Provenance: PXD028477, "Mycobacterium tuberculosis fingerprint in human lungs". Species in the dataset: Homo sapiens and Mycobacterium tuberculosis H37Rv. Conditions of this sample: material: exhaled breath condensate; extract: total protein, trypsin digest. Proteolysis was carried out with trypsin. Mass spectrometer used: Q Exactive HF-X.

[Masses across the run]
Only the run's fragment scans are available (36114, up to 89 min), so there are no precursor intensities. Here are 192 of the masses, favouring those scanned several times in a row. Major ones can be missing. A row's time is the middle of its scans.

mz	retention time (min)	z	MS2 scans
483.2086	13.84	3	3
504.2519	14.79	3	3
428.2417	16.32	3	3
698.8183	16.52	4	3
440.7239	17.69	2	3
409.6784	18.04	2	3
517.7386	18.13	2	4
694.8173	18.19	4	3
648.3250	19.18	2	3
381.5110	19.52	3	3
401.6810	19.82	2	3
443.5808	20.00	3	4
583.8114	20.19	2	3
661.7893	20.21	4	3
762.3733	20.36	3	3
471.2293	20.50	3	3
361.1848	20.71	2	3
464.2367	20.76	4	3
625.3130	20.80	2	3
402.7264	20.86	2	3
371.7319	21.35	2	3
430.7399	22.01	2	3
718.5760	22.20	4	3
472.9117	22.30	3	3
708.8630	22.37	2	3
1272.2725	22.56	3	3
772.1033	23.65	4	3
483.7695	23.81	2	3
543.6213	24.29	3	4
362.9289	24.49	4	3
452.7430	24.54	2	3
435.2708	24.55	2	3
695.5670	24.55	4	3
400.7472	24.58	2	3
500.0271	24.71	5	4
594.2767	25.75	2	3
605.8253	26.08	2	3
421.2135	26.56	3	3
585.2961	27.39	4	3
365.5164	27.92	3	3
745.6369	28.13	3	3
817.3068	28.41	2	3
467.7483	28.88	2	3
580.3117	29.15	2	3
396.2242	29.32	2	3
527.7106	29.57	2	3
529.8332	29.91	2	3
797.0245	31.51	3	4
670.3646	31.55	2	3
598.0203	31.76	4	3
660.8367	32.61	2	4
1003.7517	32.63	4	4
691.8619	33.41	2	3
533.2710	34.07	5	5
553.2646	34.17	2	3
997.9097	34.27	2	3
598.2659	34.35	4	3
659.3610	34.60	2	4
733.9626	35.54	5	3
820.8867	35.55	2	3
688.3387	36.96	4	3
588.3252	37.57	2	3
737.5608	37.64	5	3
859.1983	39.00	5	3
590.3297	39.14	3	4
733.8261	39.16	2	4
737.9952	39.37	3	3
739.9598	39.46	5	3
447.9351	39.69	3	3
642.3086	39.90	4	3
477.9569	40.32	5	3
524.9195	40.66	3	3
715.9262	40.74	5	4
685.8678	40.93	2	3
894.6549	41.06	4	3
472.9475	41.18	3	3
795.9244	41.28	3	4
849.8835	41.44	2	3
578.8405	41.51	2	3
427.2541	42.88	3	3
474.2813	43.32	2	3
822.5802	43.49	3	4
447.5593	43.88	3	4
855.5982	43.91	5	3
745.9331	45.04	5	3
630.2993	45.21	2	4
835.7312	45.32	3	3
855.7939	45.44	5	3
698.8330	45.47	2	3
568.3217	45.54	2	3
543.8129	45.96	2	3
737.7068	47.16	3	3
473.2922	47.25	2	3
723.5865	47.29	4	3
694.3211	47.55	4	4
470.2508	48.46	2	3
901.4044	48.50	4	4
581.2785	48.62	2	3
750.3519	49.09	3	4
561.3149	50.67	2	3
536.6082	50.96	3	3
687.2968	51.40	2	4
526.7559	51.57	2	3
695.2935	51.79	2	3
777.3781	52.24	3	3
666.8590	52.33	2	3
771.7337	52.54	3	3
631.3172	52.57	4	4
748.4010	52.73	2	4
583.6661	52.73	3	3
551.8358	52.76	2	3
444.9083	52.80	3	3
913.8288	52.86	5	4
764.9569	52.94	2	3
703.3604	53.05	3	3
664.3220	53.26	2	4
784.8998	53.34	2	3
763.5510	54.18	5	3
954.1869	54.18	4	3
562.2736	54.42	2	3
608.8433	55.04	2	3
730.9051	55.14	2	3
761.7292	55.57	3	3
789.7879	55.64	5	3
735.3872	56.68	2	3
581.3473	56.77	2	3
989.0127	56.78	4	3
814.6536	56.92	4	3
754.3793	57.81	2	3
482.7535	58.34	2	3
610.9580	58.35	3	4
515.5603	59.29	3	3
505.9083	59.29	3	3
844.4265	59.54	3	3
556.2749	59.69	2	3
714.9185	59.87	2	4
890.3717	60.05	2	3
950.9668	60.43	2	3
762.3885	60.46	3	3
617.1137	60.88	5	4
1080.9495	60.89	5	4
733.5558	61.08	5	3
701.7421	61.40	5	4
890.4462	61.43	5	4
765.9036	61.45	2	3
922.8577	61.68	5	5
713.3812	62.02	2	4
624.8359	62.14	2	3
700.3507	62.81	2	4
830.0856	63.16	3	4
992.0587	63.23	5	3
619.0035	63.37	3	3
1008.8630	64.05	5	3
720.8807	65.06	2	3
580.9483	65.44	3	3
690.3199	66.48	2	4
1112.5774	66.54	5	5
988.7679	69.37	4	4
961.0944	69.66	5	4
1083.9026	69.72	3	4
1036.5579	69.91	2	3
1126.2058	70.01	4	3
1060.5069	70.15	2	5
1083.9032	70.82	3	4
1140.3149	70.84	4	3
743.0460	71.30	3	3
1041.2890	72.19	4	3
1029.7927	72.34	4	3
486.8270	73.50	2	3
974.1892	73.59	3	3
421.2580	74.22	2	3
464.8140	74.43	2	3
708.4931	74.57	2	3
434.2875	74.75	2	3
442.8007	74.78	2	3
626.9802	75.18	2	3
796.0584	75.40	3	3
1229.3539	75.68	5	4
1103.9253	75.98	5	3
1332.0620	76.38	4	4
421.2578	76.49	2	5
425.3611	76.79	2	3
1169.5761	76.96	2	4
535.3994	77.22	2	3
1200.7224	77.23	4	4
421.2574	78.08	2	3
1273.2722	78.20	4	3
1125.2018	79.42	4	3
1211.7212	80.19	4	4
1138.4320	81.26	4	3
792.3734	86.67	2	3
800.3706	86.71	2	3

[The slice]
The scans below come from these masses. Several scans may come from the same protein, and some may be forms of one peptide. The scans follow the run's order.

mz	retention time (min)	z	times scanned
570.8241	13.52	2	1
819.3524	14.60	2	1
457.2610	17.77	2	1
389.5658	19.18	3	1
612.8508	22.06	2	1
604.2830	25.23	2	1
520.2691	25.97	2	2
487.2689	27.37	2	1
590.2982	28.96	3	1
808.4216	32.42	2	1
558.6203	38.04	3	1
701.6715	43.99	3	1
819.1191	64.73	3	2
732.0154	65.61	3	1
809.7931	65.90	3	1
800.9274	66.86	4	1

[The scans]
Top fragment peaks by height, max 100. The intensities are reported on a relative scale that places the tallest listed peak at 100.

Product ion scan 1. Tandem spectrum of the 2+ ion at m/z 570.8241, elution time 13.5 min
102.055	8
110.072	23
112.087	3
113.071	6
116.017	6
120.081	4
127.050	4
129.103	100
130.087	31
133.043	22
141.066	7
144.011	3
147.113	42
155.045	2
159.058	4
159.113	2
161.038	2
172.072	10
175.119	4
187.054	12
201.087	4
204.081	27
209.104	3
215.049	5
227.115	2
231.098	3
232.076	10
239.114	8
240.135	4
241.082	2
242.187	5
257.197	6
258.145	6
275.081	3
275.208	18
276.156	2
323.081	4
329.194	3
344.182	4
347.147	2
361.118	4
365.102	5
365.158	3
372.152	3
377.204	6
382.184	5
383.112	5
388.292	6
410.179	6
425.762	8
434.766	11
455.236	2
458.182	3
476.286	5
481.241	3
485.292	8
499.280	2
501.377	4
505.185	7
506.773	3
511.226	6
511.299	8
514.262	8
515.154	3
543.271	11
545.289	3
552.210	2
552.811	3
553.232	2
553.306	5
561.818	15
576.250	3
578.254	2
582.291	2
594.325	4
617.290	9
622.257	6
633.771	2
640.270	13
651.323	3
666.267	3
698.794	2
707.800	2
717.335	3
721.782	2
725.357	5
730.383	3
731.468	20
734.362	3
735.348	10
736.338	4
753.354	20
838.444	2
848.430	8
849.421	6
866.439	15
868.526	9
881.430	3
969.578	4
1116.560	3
Assigned peaks:
147.113,y1 +K
275.208,y2 +K
388.292,y3 +L
501.377,y4 +I
511.226,b4
640.270,b5 +E
753.354,b6 +I
866.439,b7 +L
129.103,y1-H2O
130.087,y1-NH3
257.197,y2-H2O
622.257,b5-H2O
735.348,b6-H2O
848.430,b7-H2O
102.055,a1
239.114,a2
725.357,a6
838.444,a7
561.818,parent-H2O++
382.184,internal-HFP
110.072,Imm-H
120.081,Imm-F
Proposed sequence: EHFPEILKK [90%]
From: Melanoma-associated antigen B2 (MAGEB2, O15479)
Probably co-isolated: C[+57.0215]AEENC[+57.0215]FM[+15.9949]HHTEK/3 at m/z 570.22, with b2 232.076, y2 276.156, b3 361.118, y3 377.204, y4 514.262, y5 651.323

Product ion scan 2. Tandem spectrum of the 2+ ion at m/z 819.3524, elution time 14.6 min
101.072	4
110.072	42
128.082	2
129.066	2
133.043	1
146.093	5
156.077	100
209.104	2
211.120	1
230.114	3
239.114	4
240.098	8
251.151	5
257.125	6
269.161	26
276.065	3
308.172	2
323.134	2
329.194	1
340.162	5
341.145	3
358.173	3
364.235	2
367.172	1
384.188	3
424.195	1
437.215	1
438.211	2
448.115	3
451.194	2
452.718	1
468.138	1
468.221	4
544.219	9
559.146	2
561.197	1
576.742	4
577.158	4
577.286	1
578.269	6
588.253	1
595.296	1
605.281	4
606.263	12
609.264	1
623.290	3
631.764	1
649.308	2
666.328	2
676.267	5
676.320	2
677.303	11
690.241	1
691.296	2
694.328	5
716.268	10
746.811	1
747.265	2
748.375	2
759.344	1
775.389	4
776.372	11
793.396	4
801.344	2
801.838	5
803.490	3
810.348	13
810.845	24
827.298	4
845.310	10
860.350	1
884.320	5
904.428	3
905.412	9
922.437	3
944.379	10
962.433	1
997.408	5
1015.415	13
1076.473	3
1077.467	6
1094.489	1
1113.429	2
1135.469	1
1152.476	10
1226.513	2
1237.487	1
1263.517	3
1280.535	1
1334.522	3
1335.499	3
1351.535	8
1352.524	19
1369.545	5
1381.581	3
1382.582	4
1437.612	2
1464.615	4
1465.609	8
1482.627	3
Assigned peaks:
156.077,y1 +H
269.161,y2 +I
384.188,y3 +D
544.219,y4 +C[+57.0215]
716.268,y6 +GD
845.310,y7 +E
944.379,y8 +V
1015.415,y9 +A
1152.476,y10 +H
576.742,y10++
1280.535,y11 +Q
1381.581,y12 +T
691.296,y12++
257.125,b2 +QQ
358.173,b3 +T
623.290,b5 +QH
694.328,b6 +A
793.396,b7 +V
922.437,b8 +E
1094.489,b10 +GD
1369.545,b12 +C[+57.0215]D
1482.627,b13 +I
251.151,y2-H2O
827.298,y7-H2O
997.408,y9-H2O
1263.517,y11-NH3
631.764,y11-H2O++
746.811,y13-NH3++
239.114,b2-H2O
240.098,b2-NH3
340.162,b3-H2O
341.145,b3-NH3
468.221,b4-H2O
605.281,b5-H2O
606.263,b5-NH3
676.320,b6-H2O
677.303,b6-NH3
775.389,b7-H2O
776.372,b7-NH3
904.428,b8-H2O
905.412,b8-NH3
452.718,b8-H2O++
962.433,b9-NH3
1076.473,b10-H2O
1077.467,b10-NH3
1237.487,b11-NH3
1351.535,b12-H2O
1352.524,b12-NH3
676.267,b12-H2O++
1464.615,b13-H2O
1465.609,b13-NH3
101.072,a1
595.296,a5
666.328,a6
810.348,parent-H2O++
810.845,parent-NH3++
209.104,internal-HA
230.114,internal-QT
276.065,internal-DC[+57.0215]
308.172,internal-HAV
367.172,internal-TQH
437.215,internal-HAVE
438.211,internal-TQHA
448.115,internal-GDC[+57.0215]D
110.072,Imm-H
133.043,Imm-C(cam)
1382.582,y12 isotope
Proposed sequence: QQTQHAVEGDC[+57.0215]DIH [99%]

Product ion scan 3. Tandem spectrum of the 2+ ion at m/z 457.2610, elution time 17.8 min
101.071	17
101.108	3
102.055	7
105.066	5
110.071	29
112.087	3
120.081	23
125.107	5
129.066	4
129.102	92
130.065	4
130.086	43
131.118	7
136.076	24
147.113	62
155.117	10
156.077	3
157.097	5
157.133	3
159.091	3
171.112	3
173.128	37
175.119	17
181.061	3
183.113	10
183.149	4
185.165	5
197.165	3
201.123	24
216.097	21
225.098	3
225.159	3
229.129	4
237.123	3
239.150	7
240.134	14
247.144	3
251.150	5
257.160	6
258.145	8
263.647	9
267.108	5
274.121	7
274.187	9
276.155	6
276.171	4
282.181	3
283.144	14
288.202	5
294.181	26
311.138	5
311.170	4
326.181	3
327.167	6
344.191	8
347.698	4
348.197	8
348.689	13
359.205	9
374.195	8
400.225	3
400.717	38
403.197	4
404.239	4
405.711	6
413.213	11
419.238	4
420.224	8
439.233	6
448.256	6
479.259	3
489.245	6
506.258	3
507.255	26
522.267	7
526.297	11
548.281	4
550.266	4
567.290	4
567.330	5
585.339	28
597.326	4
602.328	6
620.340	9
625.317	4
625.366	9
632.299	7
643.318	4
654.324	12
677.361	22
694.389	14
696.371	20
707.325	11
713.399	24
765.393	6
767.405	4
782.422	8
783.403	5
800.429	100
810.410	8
Assigned peaks:
147.113,y1 +K
294.181,y2 +F
257.160,b2 +KQ
420.224,b3 +Y
507.255,b4 +S
620.340,b5 +L
767.405,b6 +F
129.102,y1-H2O
130.086,y1-NH3
276.171,y2-H2O
239.150,b2-H2O
240.134,b2-NH3
403.197,b3-NH3
489.245,b4-H2O
602.328,b5-H2O
101.108,a1
479.259,a4
448.256,parent-H2O++
101.071,Imm-Q
120.081,Imm-F
136.076,Imm-Y
Proposed sequence: KQYSLFK [75%]; else something else [25%]
From: Fetuin-B (FETUB, Q9UGM5), if the peptide is right

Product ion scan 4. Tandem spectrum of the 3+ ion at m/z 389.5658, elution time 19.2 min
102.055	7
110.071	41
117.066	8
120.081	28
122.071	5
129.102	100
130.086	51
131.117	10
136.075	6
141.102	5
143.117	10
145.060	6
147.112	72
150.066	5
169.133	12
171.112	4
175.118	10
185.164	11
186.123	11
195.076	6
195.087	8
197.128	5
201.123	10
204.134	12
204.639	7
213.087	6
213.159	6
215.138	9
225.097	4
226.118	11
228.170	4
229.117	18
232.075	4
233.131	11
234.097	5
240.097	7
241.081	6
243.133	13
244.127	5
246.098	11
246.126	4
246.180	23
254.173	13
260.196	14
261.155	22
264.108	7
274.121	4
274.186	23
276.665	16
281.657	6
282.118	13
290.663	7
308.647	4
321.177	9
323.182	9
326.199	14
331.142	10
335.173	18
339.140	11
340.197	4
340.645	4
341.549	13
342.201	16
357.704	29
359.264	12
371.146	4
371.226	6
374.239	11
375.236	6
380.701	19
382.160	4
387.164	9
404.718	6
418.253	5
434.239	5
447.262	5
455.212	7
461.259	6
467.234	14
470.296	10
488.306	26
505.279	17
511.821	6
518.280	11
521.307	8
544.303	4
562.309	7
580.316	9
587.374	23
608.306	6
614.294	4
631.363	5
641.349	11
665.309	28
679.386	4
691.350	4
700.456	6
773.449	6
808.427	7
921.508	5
Assigned peaks:
147.112,y1 +K
246.180,y2 +V
359.264,y3 +L
488.306,y4 +E
587.374,y5 +V
700.456,y6 +I
511.821,y9++ +HGK
341.549,y9+++
145.060,b2 +GS
282.118,b3 +H
339.140,b4 +G
467.234,b5 +K
580.316,b6 +I
290.663,b6++
679.386,b7 +V
340.197,b7++
808.427,b8 +E
404.718,b8++
921.508,b9 +L
461.259,b9++
129.102,y1-H2O
130.086,y1-NH3
228.170,y2-H2O
470.296,y4-H2O
264.108,b3-H2O
562.309,b6-H2O
281.657,b6-H2O++
117.066,a2
323.182,internal-HGK
342.201,internal-IVE
102.055,Imm-E
110.071,Imm-H
Proposed sequence: GSHGKIVELVK [90%]

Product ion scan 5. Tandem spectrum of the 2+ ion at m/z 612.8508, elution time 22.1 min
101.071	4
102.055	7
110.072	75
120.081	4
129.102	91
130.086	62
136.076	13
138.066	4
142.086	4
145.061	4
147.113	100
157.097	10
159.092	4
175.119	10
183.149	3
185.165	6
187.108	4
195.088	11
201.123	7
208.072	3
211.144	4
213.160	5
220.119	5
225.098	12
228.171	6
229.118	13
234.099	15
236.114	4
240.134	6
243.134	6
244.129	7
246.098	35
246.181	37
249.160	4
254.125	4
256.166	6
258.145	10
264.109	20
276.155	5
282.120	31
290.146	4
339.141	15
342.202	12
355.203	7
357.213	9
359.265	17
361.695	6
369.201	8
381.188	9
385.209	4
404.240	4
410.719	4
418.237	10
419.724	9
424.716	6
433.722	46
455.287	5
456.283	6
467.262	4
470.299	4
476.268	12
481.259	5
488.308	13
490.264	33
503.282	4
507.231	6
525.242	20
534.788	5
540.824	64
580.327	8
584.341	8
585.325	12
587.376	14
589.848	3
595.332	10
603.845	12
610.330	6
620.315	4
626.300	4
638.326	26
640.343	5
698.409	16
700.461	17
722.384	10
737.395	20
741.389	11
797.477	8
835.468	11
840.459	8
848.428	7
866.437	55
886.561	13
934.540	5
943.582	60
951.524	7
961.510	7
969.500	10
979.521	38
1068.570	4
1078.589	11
Against scan 4, the neutral mass is about 58.01 Da heavier. Shared peaks include that scan's b3, b4, y1, y2, y3, y4, y5 and y6. Moved by the same mass, divided by the ion's charge: scan 4's b5 to 525.242, b6 to 638.326, b7 to 737.395, b7++ to 369.201, b8 to 866.437.
Assigned peaks:
147.113,y1 +K
246.181,y2 +V
359.265,y3 +L
488.308,y4 +E
587.376,y5 +V
700.461,y6 +I
886.561,y7 +K[+58.0055]
943.582,y8 +G
540.824,y9++ +H
584.341,y10++ +S
145.061,b2 +GS
282.120,b3 +H
339.141,b4 +G
525.242,b5 +K[+58.0055]
638.326,b6 +I
737.395,b7 +V
369.201,b7++
866.437,b8 +E
433.722,b8++
979.521,b9 +L
490.264,b9++
1078.589,b10 +V
129.102,y1-H2O
130.086,y1-NH3
228.171,y2-H2O
470.299,y4-H2O
264.109,b3-H2O
507.231,b5-H2O
620.315,b6-H2O
848.428,b8-H2O
424.716,b8-H2O++
961.510,b9-H2O
481.259,b9-H2O++
254.125,a3
610.330,a6
951.524,a9
603.845,parent-H2O++
185.165,internal-IV-CO
195.088,internal-HG
201.123,internal-VE-CO
213.160,internal-IV
225.098,internal-SH
229.118,internal-VE
243.134,internal-EL
244.129,internal-GK[+58.0055]
342.202,internal-IVE
357.213,internal-GK[+58.0055]I
381.188,internal-HGK[+58.0055]
455.287,internal-IVEL
456.283,internal-GK[+58.0055]IV
102.055,Imm-E
110.072,Imm-H
Proposed sequence: GSHGK[+58.0055]IVELVK [75%]; else something else [25%]

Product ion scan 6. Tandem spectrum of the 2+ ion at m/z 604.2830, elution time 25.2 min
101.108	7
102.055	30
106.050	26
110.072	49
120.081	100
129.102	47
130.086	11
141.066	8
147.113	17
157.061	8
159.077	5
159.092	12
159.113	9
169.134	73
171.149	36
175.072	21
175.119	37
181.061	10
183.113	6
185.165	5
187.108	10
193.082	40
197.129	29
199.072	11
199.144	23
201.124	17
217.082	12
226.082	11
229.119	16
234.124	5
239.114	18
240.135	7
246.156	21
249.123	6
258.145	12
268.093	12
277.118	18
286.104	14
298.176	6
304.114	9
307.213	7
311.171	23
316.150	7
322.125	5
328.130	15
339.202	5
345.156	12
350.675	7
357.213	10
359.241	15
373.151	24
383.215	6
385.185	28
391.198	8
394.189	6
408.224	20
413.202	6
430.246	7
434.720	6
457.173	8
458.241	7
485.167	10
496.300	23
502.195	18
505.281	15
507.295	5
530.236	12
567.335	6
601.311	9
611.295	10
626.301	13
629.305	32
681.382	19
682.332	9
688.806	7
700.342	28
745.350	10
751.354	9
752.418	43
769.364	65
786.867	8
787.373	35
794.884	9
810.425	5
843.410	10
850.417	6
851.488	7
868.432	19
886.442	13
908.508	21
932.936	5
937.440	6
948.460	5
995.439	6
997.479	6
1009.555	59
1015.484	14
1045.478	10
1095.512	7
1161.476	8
Assigned peaks:
106.050,y1 +S
193.082,y2 +S
322.125,y3 +E
239.114,b2 +HT
530.236,b5 +FSG
629.305,b6 +V
700.342,b7 +A
350.675,b7++
787.373,b8 +S
394.189,b8++
886.442,b9 +V
1015.484,b10 +E
175.072,y2-H2O
304.114,y3-H2O
611.295,b6-H2O
682.332,b7-H2O
769.364,b8-H2O
385.185,b8-H2O++
868.432,b9-H2O
434.720,b9-H2O++
997.479,b10-H2O
601.311,a6
240.135,internal-VAS-H2O
258.145,internal-VAS
316.150,internal-SVE
357.213,internal-VASV
391.198,internal-FSGV
102.055,Imm-E
110.072,Imm-H
120.081,Imm-F
Proposed sequence: HTFSGVASVESS [99%]

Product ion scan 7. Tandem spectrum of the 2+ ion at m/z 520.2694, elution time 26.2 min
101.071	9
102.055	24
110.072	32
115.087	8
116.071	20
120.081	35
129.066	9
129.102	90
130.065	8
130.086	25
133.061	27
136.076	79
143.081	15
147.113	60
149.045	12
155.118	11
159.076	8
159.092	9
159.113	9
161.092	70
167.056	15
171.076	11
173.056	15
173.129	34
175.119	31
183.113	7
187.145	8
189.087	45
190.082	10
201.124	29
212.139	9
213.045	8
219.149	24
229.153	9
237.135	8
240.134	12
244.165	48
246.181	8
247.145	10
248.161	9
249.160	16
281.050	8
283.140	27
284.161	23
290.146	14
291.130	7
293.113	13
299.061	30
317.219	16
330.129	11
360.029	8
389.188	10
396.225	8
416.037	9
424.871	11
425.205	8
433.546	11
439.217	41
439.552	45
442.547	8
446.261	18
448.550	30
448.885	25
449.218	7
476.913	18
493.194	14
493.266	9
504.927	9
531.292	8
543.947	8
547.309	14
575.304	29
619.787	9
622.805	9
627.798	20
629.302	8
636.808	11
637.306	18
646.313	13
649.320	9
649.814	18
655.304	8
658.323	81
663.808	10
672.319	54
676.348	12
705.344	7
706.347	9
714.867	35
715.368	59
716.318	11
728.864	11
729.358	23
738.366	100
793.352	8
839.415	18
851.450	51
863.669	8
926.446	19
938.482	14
Assigned peaks:
147.113,y1 +K
246.181,y2 +V
317.219,y3 +A
446.261,y4 +E
575.304,y5 +E
738.366,y6 +Y
851.450,y7 +L
938.482,y8 +S
189.087,b2 +TS
129.102,y1-H2O
130.086,y1-NH3
229.153,y2-NH3
171.076,b2-H2O
284.161,b3-H2O
161.092,a2
330.129,internal-EEA
493.194,internal-YEEA
102.055,Imm-E
136.076,Imm-Y
Proposed sequence: TSLYEEAVK [99%]

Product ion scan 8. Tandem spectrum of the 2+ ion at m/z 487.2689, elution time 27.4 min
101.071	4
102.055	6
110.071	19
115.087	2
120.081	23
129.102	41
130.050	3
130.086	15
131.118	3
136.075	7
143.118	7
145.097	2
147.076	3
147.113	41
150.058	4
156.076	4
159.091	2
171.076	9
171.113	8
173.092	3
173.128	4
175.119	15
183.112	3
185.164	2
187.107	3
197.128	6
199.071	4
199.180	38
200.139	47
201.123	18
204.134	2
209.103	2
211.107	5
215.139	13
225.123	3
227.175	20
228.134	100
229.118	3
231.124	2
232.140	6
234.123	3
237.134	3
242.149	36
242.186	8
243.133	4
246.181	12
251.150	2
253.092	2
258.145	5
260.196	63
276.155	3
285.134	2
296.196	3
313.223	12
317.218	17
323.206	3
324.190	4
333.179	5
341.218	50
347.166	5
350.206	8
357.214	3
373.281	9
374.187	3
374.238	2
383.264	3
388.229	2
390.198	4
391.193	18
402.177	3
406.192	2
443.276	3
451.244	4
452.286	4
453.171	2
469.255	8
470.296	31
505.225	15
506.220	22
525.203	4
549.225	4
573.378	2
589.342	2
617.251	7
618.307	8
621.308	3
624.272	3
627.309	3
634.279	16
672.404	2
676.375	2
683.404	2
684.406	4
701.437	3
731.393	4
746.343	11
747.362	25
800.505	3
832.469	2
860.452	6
Assigned peaks:
175.119,y1 +R
391.193,y3 +TD
506.220,y4 +N[+0.9840]
634.279,y5 +Q
747.362,y6 +L
374.187,y6++
860.452,y7 +L
227.175,b2 +LL
617.251,y5-NH3
199.180,a2
101.071,Imm-Q
Proposed sequence: LLLQN[+0.9840]TDR [99%]

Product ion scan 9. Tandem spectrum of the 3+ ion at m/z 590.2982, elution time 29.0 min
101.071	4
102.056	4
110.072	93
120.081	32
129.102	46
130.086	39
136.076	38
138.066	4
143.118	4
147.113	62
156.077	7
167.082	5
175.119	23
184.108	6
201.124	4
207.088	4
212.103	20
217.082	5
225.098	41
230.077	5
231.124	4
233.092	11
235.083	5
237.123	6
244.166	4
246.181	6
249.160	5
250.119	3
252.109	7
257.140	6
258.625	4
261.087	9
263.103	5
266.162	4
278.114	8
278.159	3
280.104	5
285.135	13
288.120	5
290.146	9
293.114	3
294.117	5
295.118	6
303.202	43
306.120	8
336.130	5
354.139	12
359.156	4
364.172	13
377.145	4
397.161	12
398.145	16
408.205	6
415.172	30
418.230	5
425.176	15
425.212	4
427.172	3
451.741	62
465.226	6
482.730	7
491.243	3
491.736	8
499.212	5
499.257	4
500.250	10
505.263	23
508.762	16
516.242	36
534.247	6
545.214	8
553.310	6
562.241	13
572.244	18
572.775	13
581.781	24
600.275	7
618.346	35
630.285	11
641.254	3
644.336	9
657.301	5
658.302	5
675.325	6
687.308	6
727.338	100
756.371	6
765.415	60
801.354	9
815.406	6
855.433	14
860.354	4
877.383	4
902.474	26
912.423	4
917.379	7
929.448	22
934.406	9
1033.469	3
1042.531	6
Assigned peaks:
175.119,y1 +R
290.146,y2 +D
516.242,y4 +PE
258.625,y4++
630.285,y5 +N
727.338,y6 +P
364.172,y6++
266.162,b2 +KH
553.310,b5 +STV
815.406,b7 +FD
408.205,b7++
929.448,b8 +N
465.226,b8++
1042.531,b9 +L
499.212,y4-NH3
600.275,y10-NH3++
912.423,b8-NH3
377.145,internal-FDN
425.212,internal-HSTV
102.056,Imm-E
110.072,Imm-H
120.081,Imm-F
Proposed sequence: KHSTVFDNLPNPEDR [90%]

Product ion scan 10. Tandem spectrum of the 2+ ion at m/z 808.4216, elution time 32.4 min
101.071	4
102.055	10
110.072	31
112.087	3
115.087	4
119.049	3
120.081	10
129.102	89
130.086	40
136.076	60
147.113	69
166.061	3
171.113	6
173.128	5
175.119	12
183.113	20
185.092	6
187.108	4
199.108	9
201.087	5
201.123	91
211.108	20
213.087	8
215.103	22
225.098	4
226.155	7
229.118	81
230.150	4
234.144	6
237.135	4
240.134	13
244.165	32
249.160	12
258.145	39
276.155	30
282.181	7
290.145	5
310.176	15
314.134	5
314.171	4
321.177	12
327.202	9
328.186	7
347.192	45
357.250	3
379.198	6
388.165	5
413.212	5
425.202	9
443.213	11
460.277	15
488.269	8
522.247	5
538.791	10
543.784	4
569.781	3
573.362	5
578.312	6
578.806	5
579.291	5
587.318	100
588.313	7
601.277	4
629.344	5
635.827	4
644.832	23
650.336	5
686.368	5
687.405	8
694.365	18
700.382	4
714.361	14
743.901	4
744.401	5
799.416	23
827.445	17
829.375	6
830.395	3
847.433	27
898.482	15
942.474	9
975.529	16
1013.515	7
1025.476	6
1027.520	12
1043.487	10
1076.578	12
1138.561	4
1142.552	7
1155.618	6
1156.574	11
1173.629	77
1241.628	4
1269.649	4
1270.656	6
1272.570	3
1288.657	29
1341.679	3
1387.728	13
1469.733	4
Assigned peaks:
147.113,y1 +K
276.155,y2 +E
347.192,y3 +A
460.277,y4 +L
573.362,y5 +L
687.405,y6 +N
847.433,y7 +C[+57.0215]
975.529,y8 +K
488.269,y8++
1076.578,y9 +T
538.791,y9++
1173.629,y10 +P
587.318,y10++
1288.657,y11 +D
644.832,y11++
1387.728,y12 +V
694.365,y12++
743.901,y13++ +V
229.118,b2 +EV
328.186,b3 +V
443.213,b4 +D
1043.487,b9
522.247,b9++
1156.574,b10 +L
1269.649,b11 +L
1469.733,b13 +AE
129.102,y1-H2O
130.086,y1-NH3
258.145,y2-H2O
1155.618,y10-H2O
578.312,y10-H2O++
578.806,y10-NH3++
1270.656,y11-H2O
635.827,y11-H2O++
211.108,b2-H2O
310.176,b3-H2O
425.202,b4-H2O
1025.476,b9-H2O
1138.561,b10-H2O
569.781,b10-H2O++
102.055,a1
201.123,a2
799.416,parent-H2O++
171.113,internal-PT-CO
185.092,internal-DP-CO
187.108,internal-VD-CO
199.108,internal-PT
201.087,internal-AE
213.087,internal-DP
215.103,internal-VD
230.150,internal-TK
314.134,internal-DPT
314.171,internal-VVD
327.202,internal-PTK
388.165,internal-C[+57.0215]NL
601.277,internal-PTKC[+57.0215]N
714.361,internal-PTKC[+57.0215]NL
744.401,y13++ isotope
Proposed sequence: EVVDPTKC[+57.0215]NLLAEK [99%]

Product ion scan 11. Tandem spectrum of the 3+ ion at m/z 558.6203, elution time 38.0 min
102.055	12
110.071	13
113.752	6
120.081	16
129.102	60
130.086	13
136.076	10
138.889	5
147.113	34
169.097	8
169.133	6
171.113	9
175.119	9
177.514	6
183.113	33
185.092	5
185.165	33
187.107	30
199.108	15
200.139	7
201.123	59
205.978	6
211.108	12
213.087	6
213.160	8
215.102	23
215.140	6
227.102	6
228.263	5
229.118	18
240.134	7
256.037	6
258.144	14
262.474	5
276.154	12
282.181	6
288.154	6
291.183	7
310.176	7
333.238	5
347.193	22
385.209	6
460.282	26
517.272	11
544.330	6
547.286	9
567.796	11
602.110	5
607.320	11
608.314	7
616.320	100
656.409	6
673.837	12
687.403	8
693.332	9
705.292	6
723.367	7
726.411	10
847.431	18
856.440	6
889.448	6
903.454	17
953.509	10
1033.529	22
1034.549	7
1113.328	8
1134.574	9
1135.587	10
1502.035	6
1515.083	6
Relative to scan 10, the neutral mass is about 58.01 Da heavier. Shared peaks include that scan's b2, y1, y2, y3, y4, y6 and y7. Moved by the same mass, divided by the ion's charge: scan 10's y8 to 1033.529, y8++ to 517.272, y9 to 1134.574, y9++ to 567.796, y10++ to 616.320.
Assigned peaks:
147.113,y1 +K
276.154,y2 +E
347.193,y3 +A
460.282,y4 +L
687.403,y6 +NL
847.431,y7 +C[+57.0215]
1033.529,y8 +K[+58.0055]
517.272,y8++
1134.574,y9 +T
567.796,y9++
616.320,y10++ +P
673.837,y11++ +D
723.367,y12++ +V
229.118,b2 +EV
129.102,y1-H2O
130.086,y1-NH3
258.144,y2-H2O
607.320,y10-H2O++
211.108,b2-H2O
310.176,b3-H2O
102.055,a1
201.123,a2
171.113,internal-PT-CO
185.092,internal-DP-CO
187.107,internal-VD-CO
199.108,internal-PT
213.087,internal-DP
215.102,internal-VD
288.154,internal-TK[+58.0055]
385.209,internal-PTK[+58.0055]
1135.587,y9 isotope
Proposed sequence: EVVDPTK[+58.0055]C[+57.0215]NLLAEK [75%]; else something else [25%]

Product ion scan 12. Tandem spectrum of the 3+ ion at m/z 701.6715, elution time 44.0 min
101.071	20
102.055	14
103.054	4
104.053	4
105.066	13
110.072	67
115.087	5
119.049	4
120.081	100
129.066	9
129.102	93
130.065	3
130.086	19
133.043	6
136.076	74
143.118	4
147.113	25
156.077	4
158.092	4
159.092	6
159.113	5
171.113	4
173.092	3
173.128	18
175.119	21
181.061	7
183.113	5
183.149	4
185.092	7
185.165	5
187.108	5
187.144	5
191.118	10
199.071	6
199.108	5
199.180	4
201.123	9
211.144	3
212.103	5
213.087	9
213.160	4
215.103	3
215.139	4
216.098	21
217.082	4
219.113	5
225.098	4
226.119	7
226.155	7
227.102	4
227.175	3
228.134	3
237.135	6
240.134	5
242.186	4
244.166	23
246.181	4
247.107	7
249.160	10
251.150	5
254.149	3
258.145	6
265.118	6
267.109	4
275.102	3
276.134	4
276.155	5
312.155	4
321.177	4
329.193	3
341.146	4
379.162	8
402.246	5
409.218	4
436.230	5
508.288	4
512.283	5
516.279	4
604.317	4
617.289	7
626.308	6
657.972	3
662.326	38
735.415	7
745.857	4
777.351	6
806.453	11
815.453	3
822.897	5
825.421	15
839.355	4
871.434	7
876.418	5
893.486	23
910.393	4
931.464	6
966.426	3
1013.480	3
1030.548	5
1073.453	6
Assigned peaks:
175.119,y1 +R
409.218,y3 +FS
508.288,y4 +V
735.415,y6 +NL
806.453,y7 +A
893.486,y8 +S
1030.548,y9 +H
822.897,y14++
201.123,b2 +LS
839.355,b7
910.393,b8 +A
1073.453,b9 +Y
158.092,y1-NH3
745.857,y13-NH3++
183.113,b2-H2O
312.155,b3-H2O
173.128,a2
101.071,Imm-Q
102.055,Imm-E
110.072,Imm-H
120.081,Imm-F
136.076,Imm-Y
Proposed sequence: LSEEHQDAYHSANLVFSR [98%]

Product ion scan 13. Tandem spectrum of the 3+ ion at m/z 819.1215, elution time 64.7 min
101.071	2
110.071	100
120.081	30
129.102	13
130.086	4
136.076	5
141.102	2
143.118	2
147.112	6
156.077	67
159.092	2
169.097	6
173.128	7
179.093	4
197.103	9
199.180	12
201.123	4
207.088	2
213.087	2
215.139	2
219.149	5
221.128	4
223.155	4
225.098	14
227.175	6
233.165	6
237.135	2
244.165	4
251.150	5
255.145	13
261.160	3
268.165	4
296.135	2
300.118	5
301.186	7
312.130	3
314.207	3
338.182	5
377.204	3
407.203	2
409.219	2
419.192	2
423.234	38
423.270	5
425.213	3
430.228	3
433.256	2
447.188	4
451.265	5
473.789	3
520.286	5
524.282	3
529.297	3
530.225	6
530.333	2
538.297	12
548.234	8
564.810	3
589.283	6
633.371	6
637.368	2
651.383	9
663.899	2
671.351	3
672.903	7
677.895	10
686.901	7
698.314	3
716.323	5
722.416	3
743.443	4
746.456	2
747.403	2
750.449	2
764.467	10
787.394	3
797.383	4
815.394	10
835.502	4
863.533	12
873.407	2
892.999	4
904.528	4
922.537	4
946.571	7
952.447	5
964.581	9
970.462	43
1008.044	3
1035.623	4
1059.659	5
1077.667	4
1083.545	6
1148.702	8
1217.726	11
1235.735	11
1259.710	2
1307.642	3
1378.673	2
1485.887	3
Assigned peaks:
156.077,y1 +H
255.145,y2 +V
423.234,y4 +PA
524.282,y5 +T
671.351,y6 +F
873.407,y8 +SD
970.462,y9 +P
1083.545,y10 +L
1307.642,y12 +SH
1378.673,y13 +A
227.175,b2 +LL
314.207,b3 +S
451.265,b4 +H
538.297,b5 +S
651.383,b6 +L
764.467,b7 +L
863.533,b8 +V
964.581,b9 +T
1077.667,b10 +L
1148.702,b11 +A
1235.735,b12 +S
686.901,b13++ +H
1485.887,b14 +L
743.443,b14++
892.999,b17++ +PSD
237.135,y2-H2O
952.447,y9-H2O
433.256,b4-H2O
520.286,b5-H2O
633.371,b6-H2O
746.456,b7-H2O
423.270,b8-H2O++
946.571,b9-H2O
473.789,b9-H2O++
1059.659,b10-H2O
530.333,b10-H2O++
1217.726,b12-H2O
677.895,b13-H2O++
1008.044,b19-H2O++
199.180,a2
141.102,internal-PA-CO
169.097,internal-PA
173.128,internal-LS-CO
197.103,internal-SH-CO
201.123,internal-LS
207.088,internal-SH-H2O
215.139,internal-TL
223.155,internal-HL-CO
225.098,internal-SH
251.150,internal-HL
268.165,internal-PAV
296.135,internal-ASH
300.118,internal-PSD
312.130,internal-SHS
338.182,internal-LSH
409.219,internal-LASH
425.213,internal-LSHS
447.188,internal-PSDF
548.234,internal-PSDFT
110.071,Imm-H
120.081,Imm-F
Proposed sequence: LLSHSLLVTLASHLPSDFTPAVH [99%]

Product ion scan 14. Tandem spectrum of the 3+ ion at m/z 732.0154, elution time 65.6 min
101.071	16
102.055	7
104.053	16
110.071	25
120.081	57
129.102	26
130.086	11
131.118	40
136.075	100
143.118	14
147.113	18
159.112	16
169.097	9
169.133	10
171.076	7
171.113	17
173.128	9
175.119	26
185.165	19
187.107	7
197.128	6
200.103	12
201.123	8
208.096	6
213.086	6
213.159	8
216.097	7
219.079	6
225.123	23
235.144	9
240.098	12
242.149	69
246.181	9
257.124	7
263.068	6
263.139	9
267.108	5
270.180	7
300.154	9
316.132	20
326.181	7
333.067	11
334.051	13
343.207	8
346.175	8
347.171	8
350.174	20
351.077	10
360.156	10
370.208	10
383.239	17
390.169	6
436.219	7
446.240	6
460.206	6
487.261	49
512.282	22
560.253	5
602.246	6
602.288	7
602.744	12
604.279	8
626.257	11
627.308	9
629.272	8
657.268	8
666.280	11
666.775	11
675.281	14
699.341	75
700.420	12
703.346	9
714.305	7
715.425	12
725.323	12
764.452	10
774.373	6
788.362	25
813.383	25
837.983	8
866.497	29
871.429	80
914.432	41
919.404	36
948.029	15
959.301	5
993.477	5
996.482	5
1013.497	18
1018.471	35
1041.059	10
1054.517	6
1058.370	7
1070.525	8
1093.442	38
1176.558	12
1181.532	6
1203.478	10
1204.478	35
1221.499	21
Assigned peaks:
175.119,y1 +R
343.207,y3 +PA
487.261,y5 +GS
602.288,y6 +D
699.341,y7 +P
350.174,y7++
813.383,y8 +N
914.432,y9 +T
1013.497,y10 +V
1176.558,y11 +Y
169.097,b2 +PA
316.132,b3 +M[+15.9949]
560.253,b5 +PF
675.281,b6 +D
788.362,b7 +L
919.404,b8 +M
1018.471,b9 +V
1181.532,b10 +Y
326.181,y3-NH3
996.482,y10-NH3
657.268,b6-H2O
360.156,internal-PFD
604.279,internal-PFDLM
703.346,internal-PFDLMV
104.053,Imm-M
120.081,Imm-F
136.075,Imm-Y
Proposed sequence: PAM[+15.9949]PFDLMVYVTNPDGSPAR [98%]

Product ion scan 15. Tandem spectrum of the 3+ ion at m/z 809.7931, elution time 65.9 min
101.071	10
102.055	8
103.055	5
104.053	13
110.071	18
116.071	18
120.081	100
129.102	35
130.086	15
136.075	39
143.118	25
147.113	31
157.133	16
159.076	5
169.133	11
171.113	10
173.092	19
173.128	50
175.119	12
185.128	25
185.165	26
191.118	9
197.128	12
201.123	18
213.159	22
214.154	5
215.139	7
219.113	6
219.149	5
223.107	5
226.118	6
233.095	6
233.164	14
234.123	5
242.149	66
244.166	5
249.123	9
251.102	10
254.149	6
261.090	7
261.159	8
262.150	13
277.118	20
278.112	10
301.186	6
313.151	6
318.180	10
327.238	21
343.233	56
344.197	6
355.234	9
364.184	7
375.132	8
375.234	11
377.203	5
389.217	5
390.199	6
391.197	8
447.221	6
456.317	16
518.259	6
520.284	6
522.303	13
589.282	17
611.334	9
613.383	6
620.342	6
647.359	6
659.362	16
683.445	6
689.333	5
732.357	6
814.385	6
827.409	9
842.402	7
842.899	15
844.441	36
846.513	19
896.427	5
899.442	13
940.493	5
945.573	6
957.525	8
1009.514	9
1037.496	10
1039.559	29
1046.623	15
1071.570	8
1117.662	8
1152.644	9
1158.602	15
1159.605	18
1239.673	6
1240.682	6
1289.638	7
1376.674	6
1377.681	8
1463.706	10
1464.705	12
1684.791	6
Assigned peaks:
147.113,y1 +K
343.233,y3 +PV
456.317,y4 +L
683.445,y6 +NL
846.513,y7 +Y
945.573,y8 +V
1046.623,y9 +T
1117.662,y10 +A
213.159,b2 +VL
613.383,b5 +LMR
1039.559,b9
520.284,b9++
1152.644,b10 +L
1239.673,b11 +S
620.342,b11++
129.102,y1-H2O
130.086,y1-NH3
611.334,b11-H2O++
185.165,a2
364.184,internal-TVY
391.197,internal-YNL
102.055,Imm-E
104.053,Imm-M
136.075,Imm-Y
1240.682,b11 isotope
Proposed sequence: VLLMRPEAELSAATVYNLLPVK [99%]

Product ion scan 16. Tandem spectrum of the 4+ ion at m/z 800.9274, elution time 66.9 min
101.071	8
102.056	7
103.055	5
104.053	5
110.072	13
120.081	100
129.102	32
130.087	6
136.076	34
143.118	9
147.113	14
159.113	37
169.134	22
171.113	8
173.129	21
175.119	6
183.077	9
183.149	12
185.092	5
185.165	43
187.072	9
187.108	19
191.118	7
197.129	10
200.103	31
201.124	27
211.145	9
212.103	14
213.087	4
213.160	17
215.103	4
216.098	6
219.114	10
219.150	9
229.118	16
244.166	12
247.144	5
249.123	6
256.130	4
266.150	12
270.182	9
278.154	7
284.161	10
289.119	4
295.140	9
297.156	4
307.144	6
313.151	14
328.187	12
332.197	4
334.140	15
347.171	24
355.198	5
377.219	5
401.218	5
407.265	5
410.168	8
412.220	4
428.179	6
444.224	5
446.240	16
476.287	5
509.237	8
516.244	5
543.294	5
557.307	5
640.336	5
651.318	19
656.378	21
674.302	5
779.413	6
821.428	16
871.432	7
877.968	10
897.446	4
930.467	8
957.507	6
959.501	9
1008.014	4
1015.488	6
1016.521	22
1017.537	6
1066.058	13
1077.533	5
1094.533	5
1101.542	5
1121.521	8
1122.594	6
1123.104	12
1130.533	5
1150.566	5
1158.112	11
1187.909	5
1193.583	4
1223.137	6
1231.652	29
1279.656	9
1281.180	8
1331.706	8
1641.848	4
Assigned peaks:
147.113,y1 +K
278.154,y2 +M
651.318,y5 +PFE
779.413,y6 +K
1094.533,y8 +WE
1279.656,y10 +GK
1641.848,y13 +SFK
821.428,y13++
877.968,y14++ +I
959.501,y15++ +Y
1016.521,y16++ +N
1066.058,y17++ +V
1122.594,y18++ +L
1158.112,y19++ +A
1231.652,y20++ +F
1281.180,y21++ +V
1331.706,y22++ +T
213.160,b2 +VL
328.187,b3 +D
640.336,b6 +PNT
957.507,b9 +VFA
129.102,y1-H2O
130.087,y1-NH3
1008.014,y16-NH3++
1223.137,y20-NH3++
185.165,a2
295.140,internal-PNT-H2O
313.151,internal-PNT
332.197,internal-FAL
355.198,internal-EKP
412.220,internal-PNTV
428.179,internal-DPNT
444.224,internal-KWE
476.287,internal-ISFK
102.056,Imm-E
104.053,Imm-M
120.081,Imm-F
136.076,Imm-Y
1123.104,y18++ isotope
Proposed sequence: VLDPNTVFALVNYISFKGKWEKPFEMK [99%]

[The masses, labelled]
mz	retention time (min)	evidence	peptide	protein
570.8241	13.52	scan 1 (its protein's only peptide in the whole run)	EHFPEILKK	MAGEB2 (rests on one peptide)
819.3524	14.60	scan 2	QQTQHAVEGDC[+57.0215]DIH	-
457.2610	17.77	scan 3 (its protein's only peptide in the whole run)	KQYSLFK (uncertain)	FETUB, if the peptide is right (rests on one peptide)
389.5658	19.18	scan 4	GSHGKIVELVK	-
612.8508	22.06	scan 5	GSHGK[+58.0055]IVELVK (uncertain)	-
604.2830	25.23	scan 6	HTFSGVASVESS	-
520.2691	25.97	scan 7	TSLYEEAVK	-
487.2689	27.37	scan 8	LLLQN[+0.9840]TDR	-
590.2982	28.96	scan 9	KHSTVFDNLPNPEDR	-
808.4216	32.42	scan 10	EVVDPTKC[+57.0215]NLLAEK	-
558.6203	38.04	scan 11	EVVDPTK[+58.0055]C[+57.0215]NLLAEK (uncertain)	-
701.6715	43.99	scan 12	LSEEHQDAYHSANLVFSR	-
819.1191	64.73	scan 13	LLSHSLLVTLASHLPSDFTPAVH	-
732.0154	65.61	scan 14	PAM[+15.9949]PFDLMVYVTNPDGSPAR	-
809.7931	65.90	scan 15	VLLMRPEAELSAATVYNLLPVK	-
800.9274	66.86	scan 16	VLDPNTVFALVNYISFKGKWEKPFEMK	-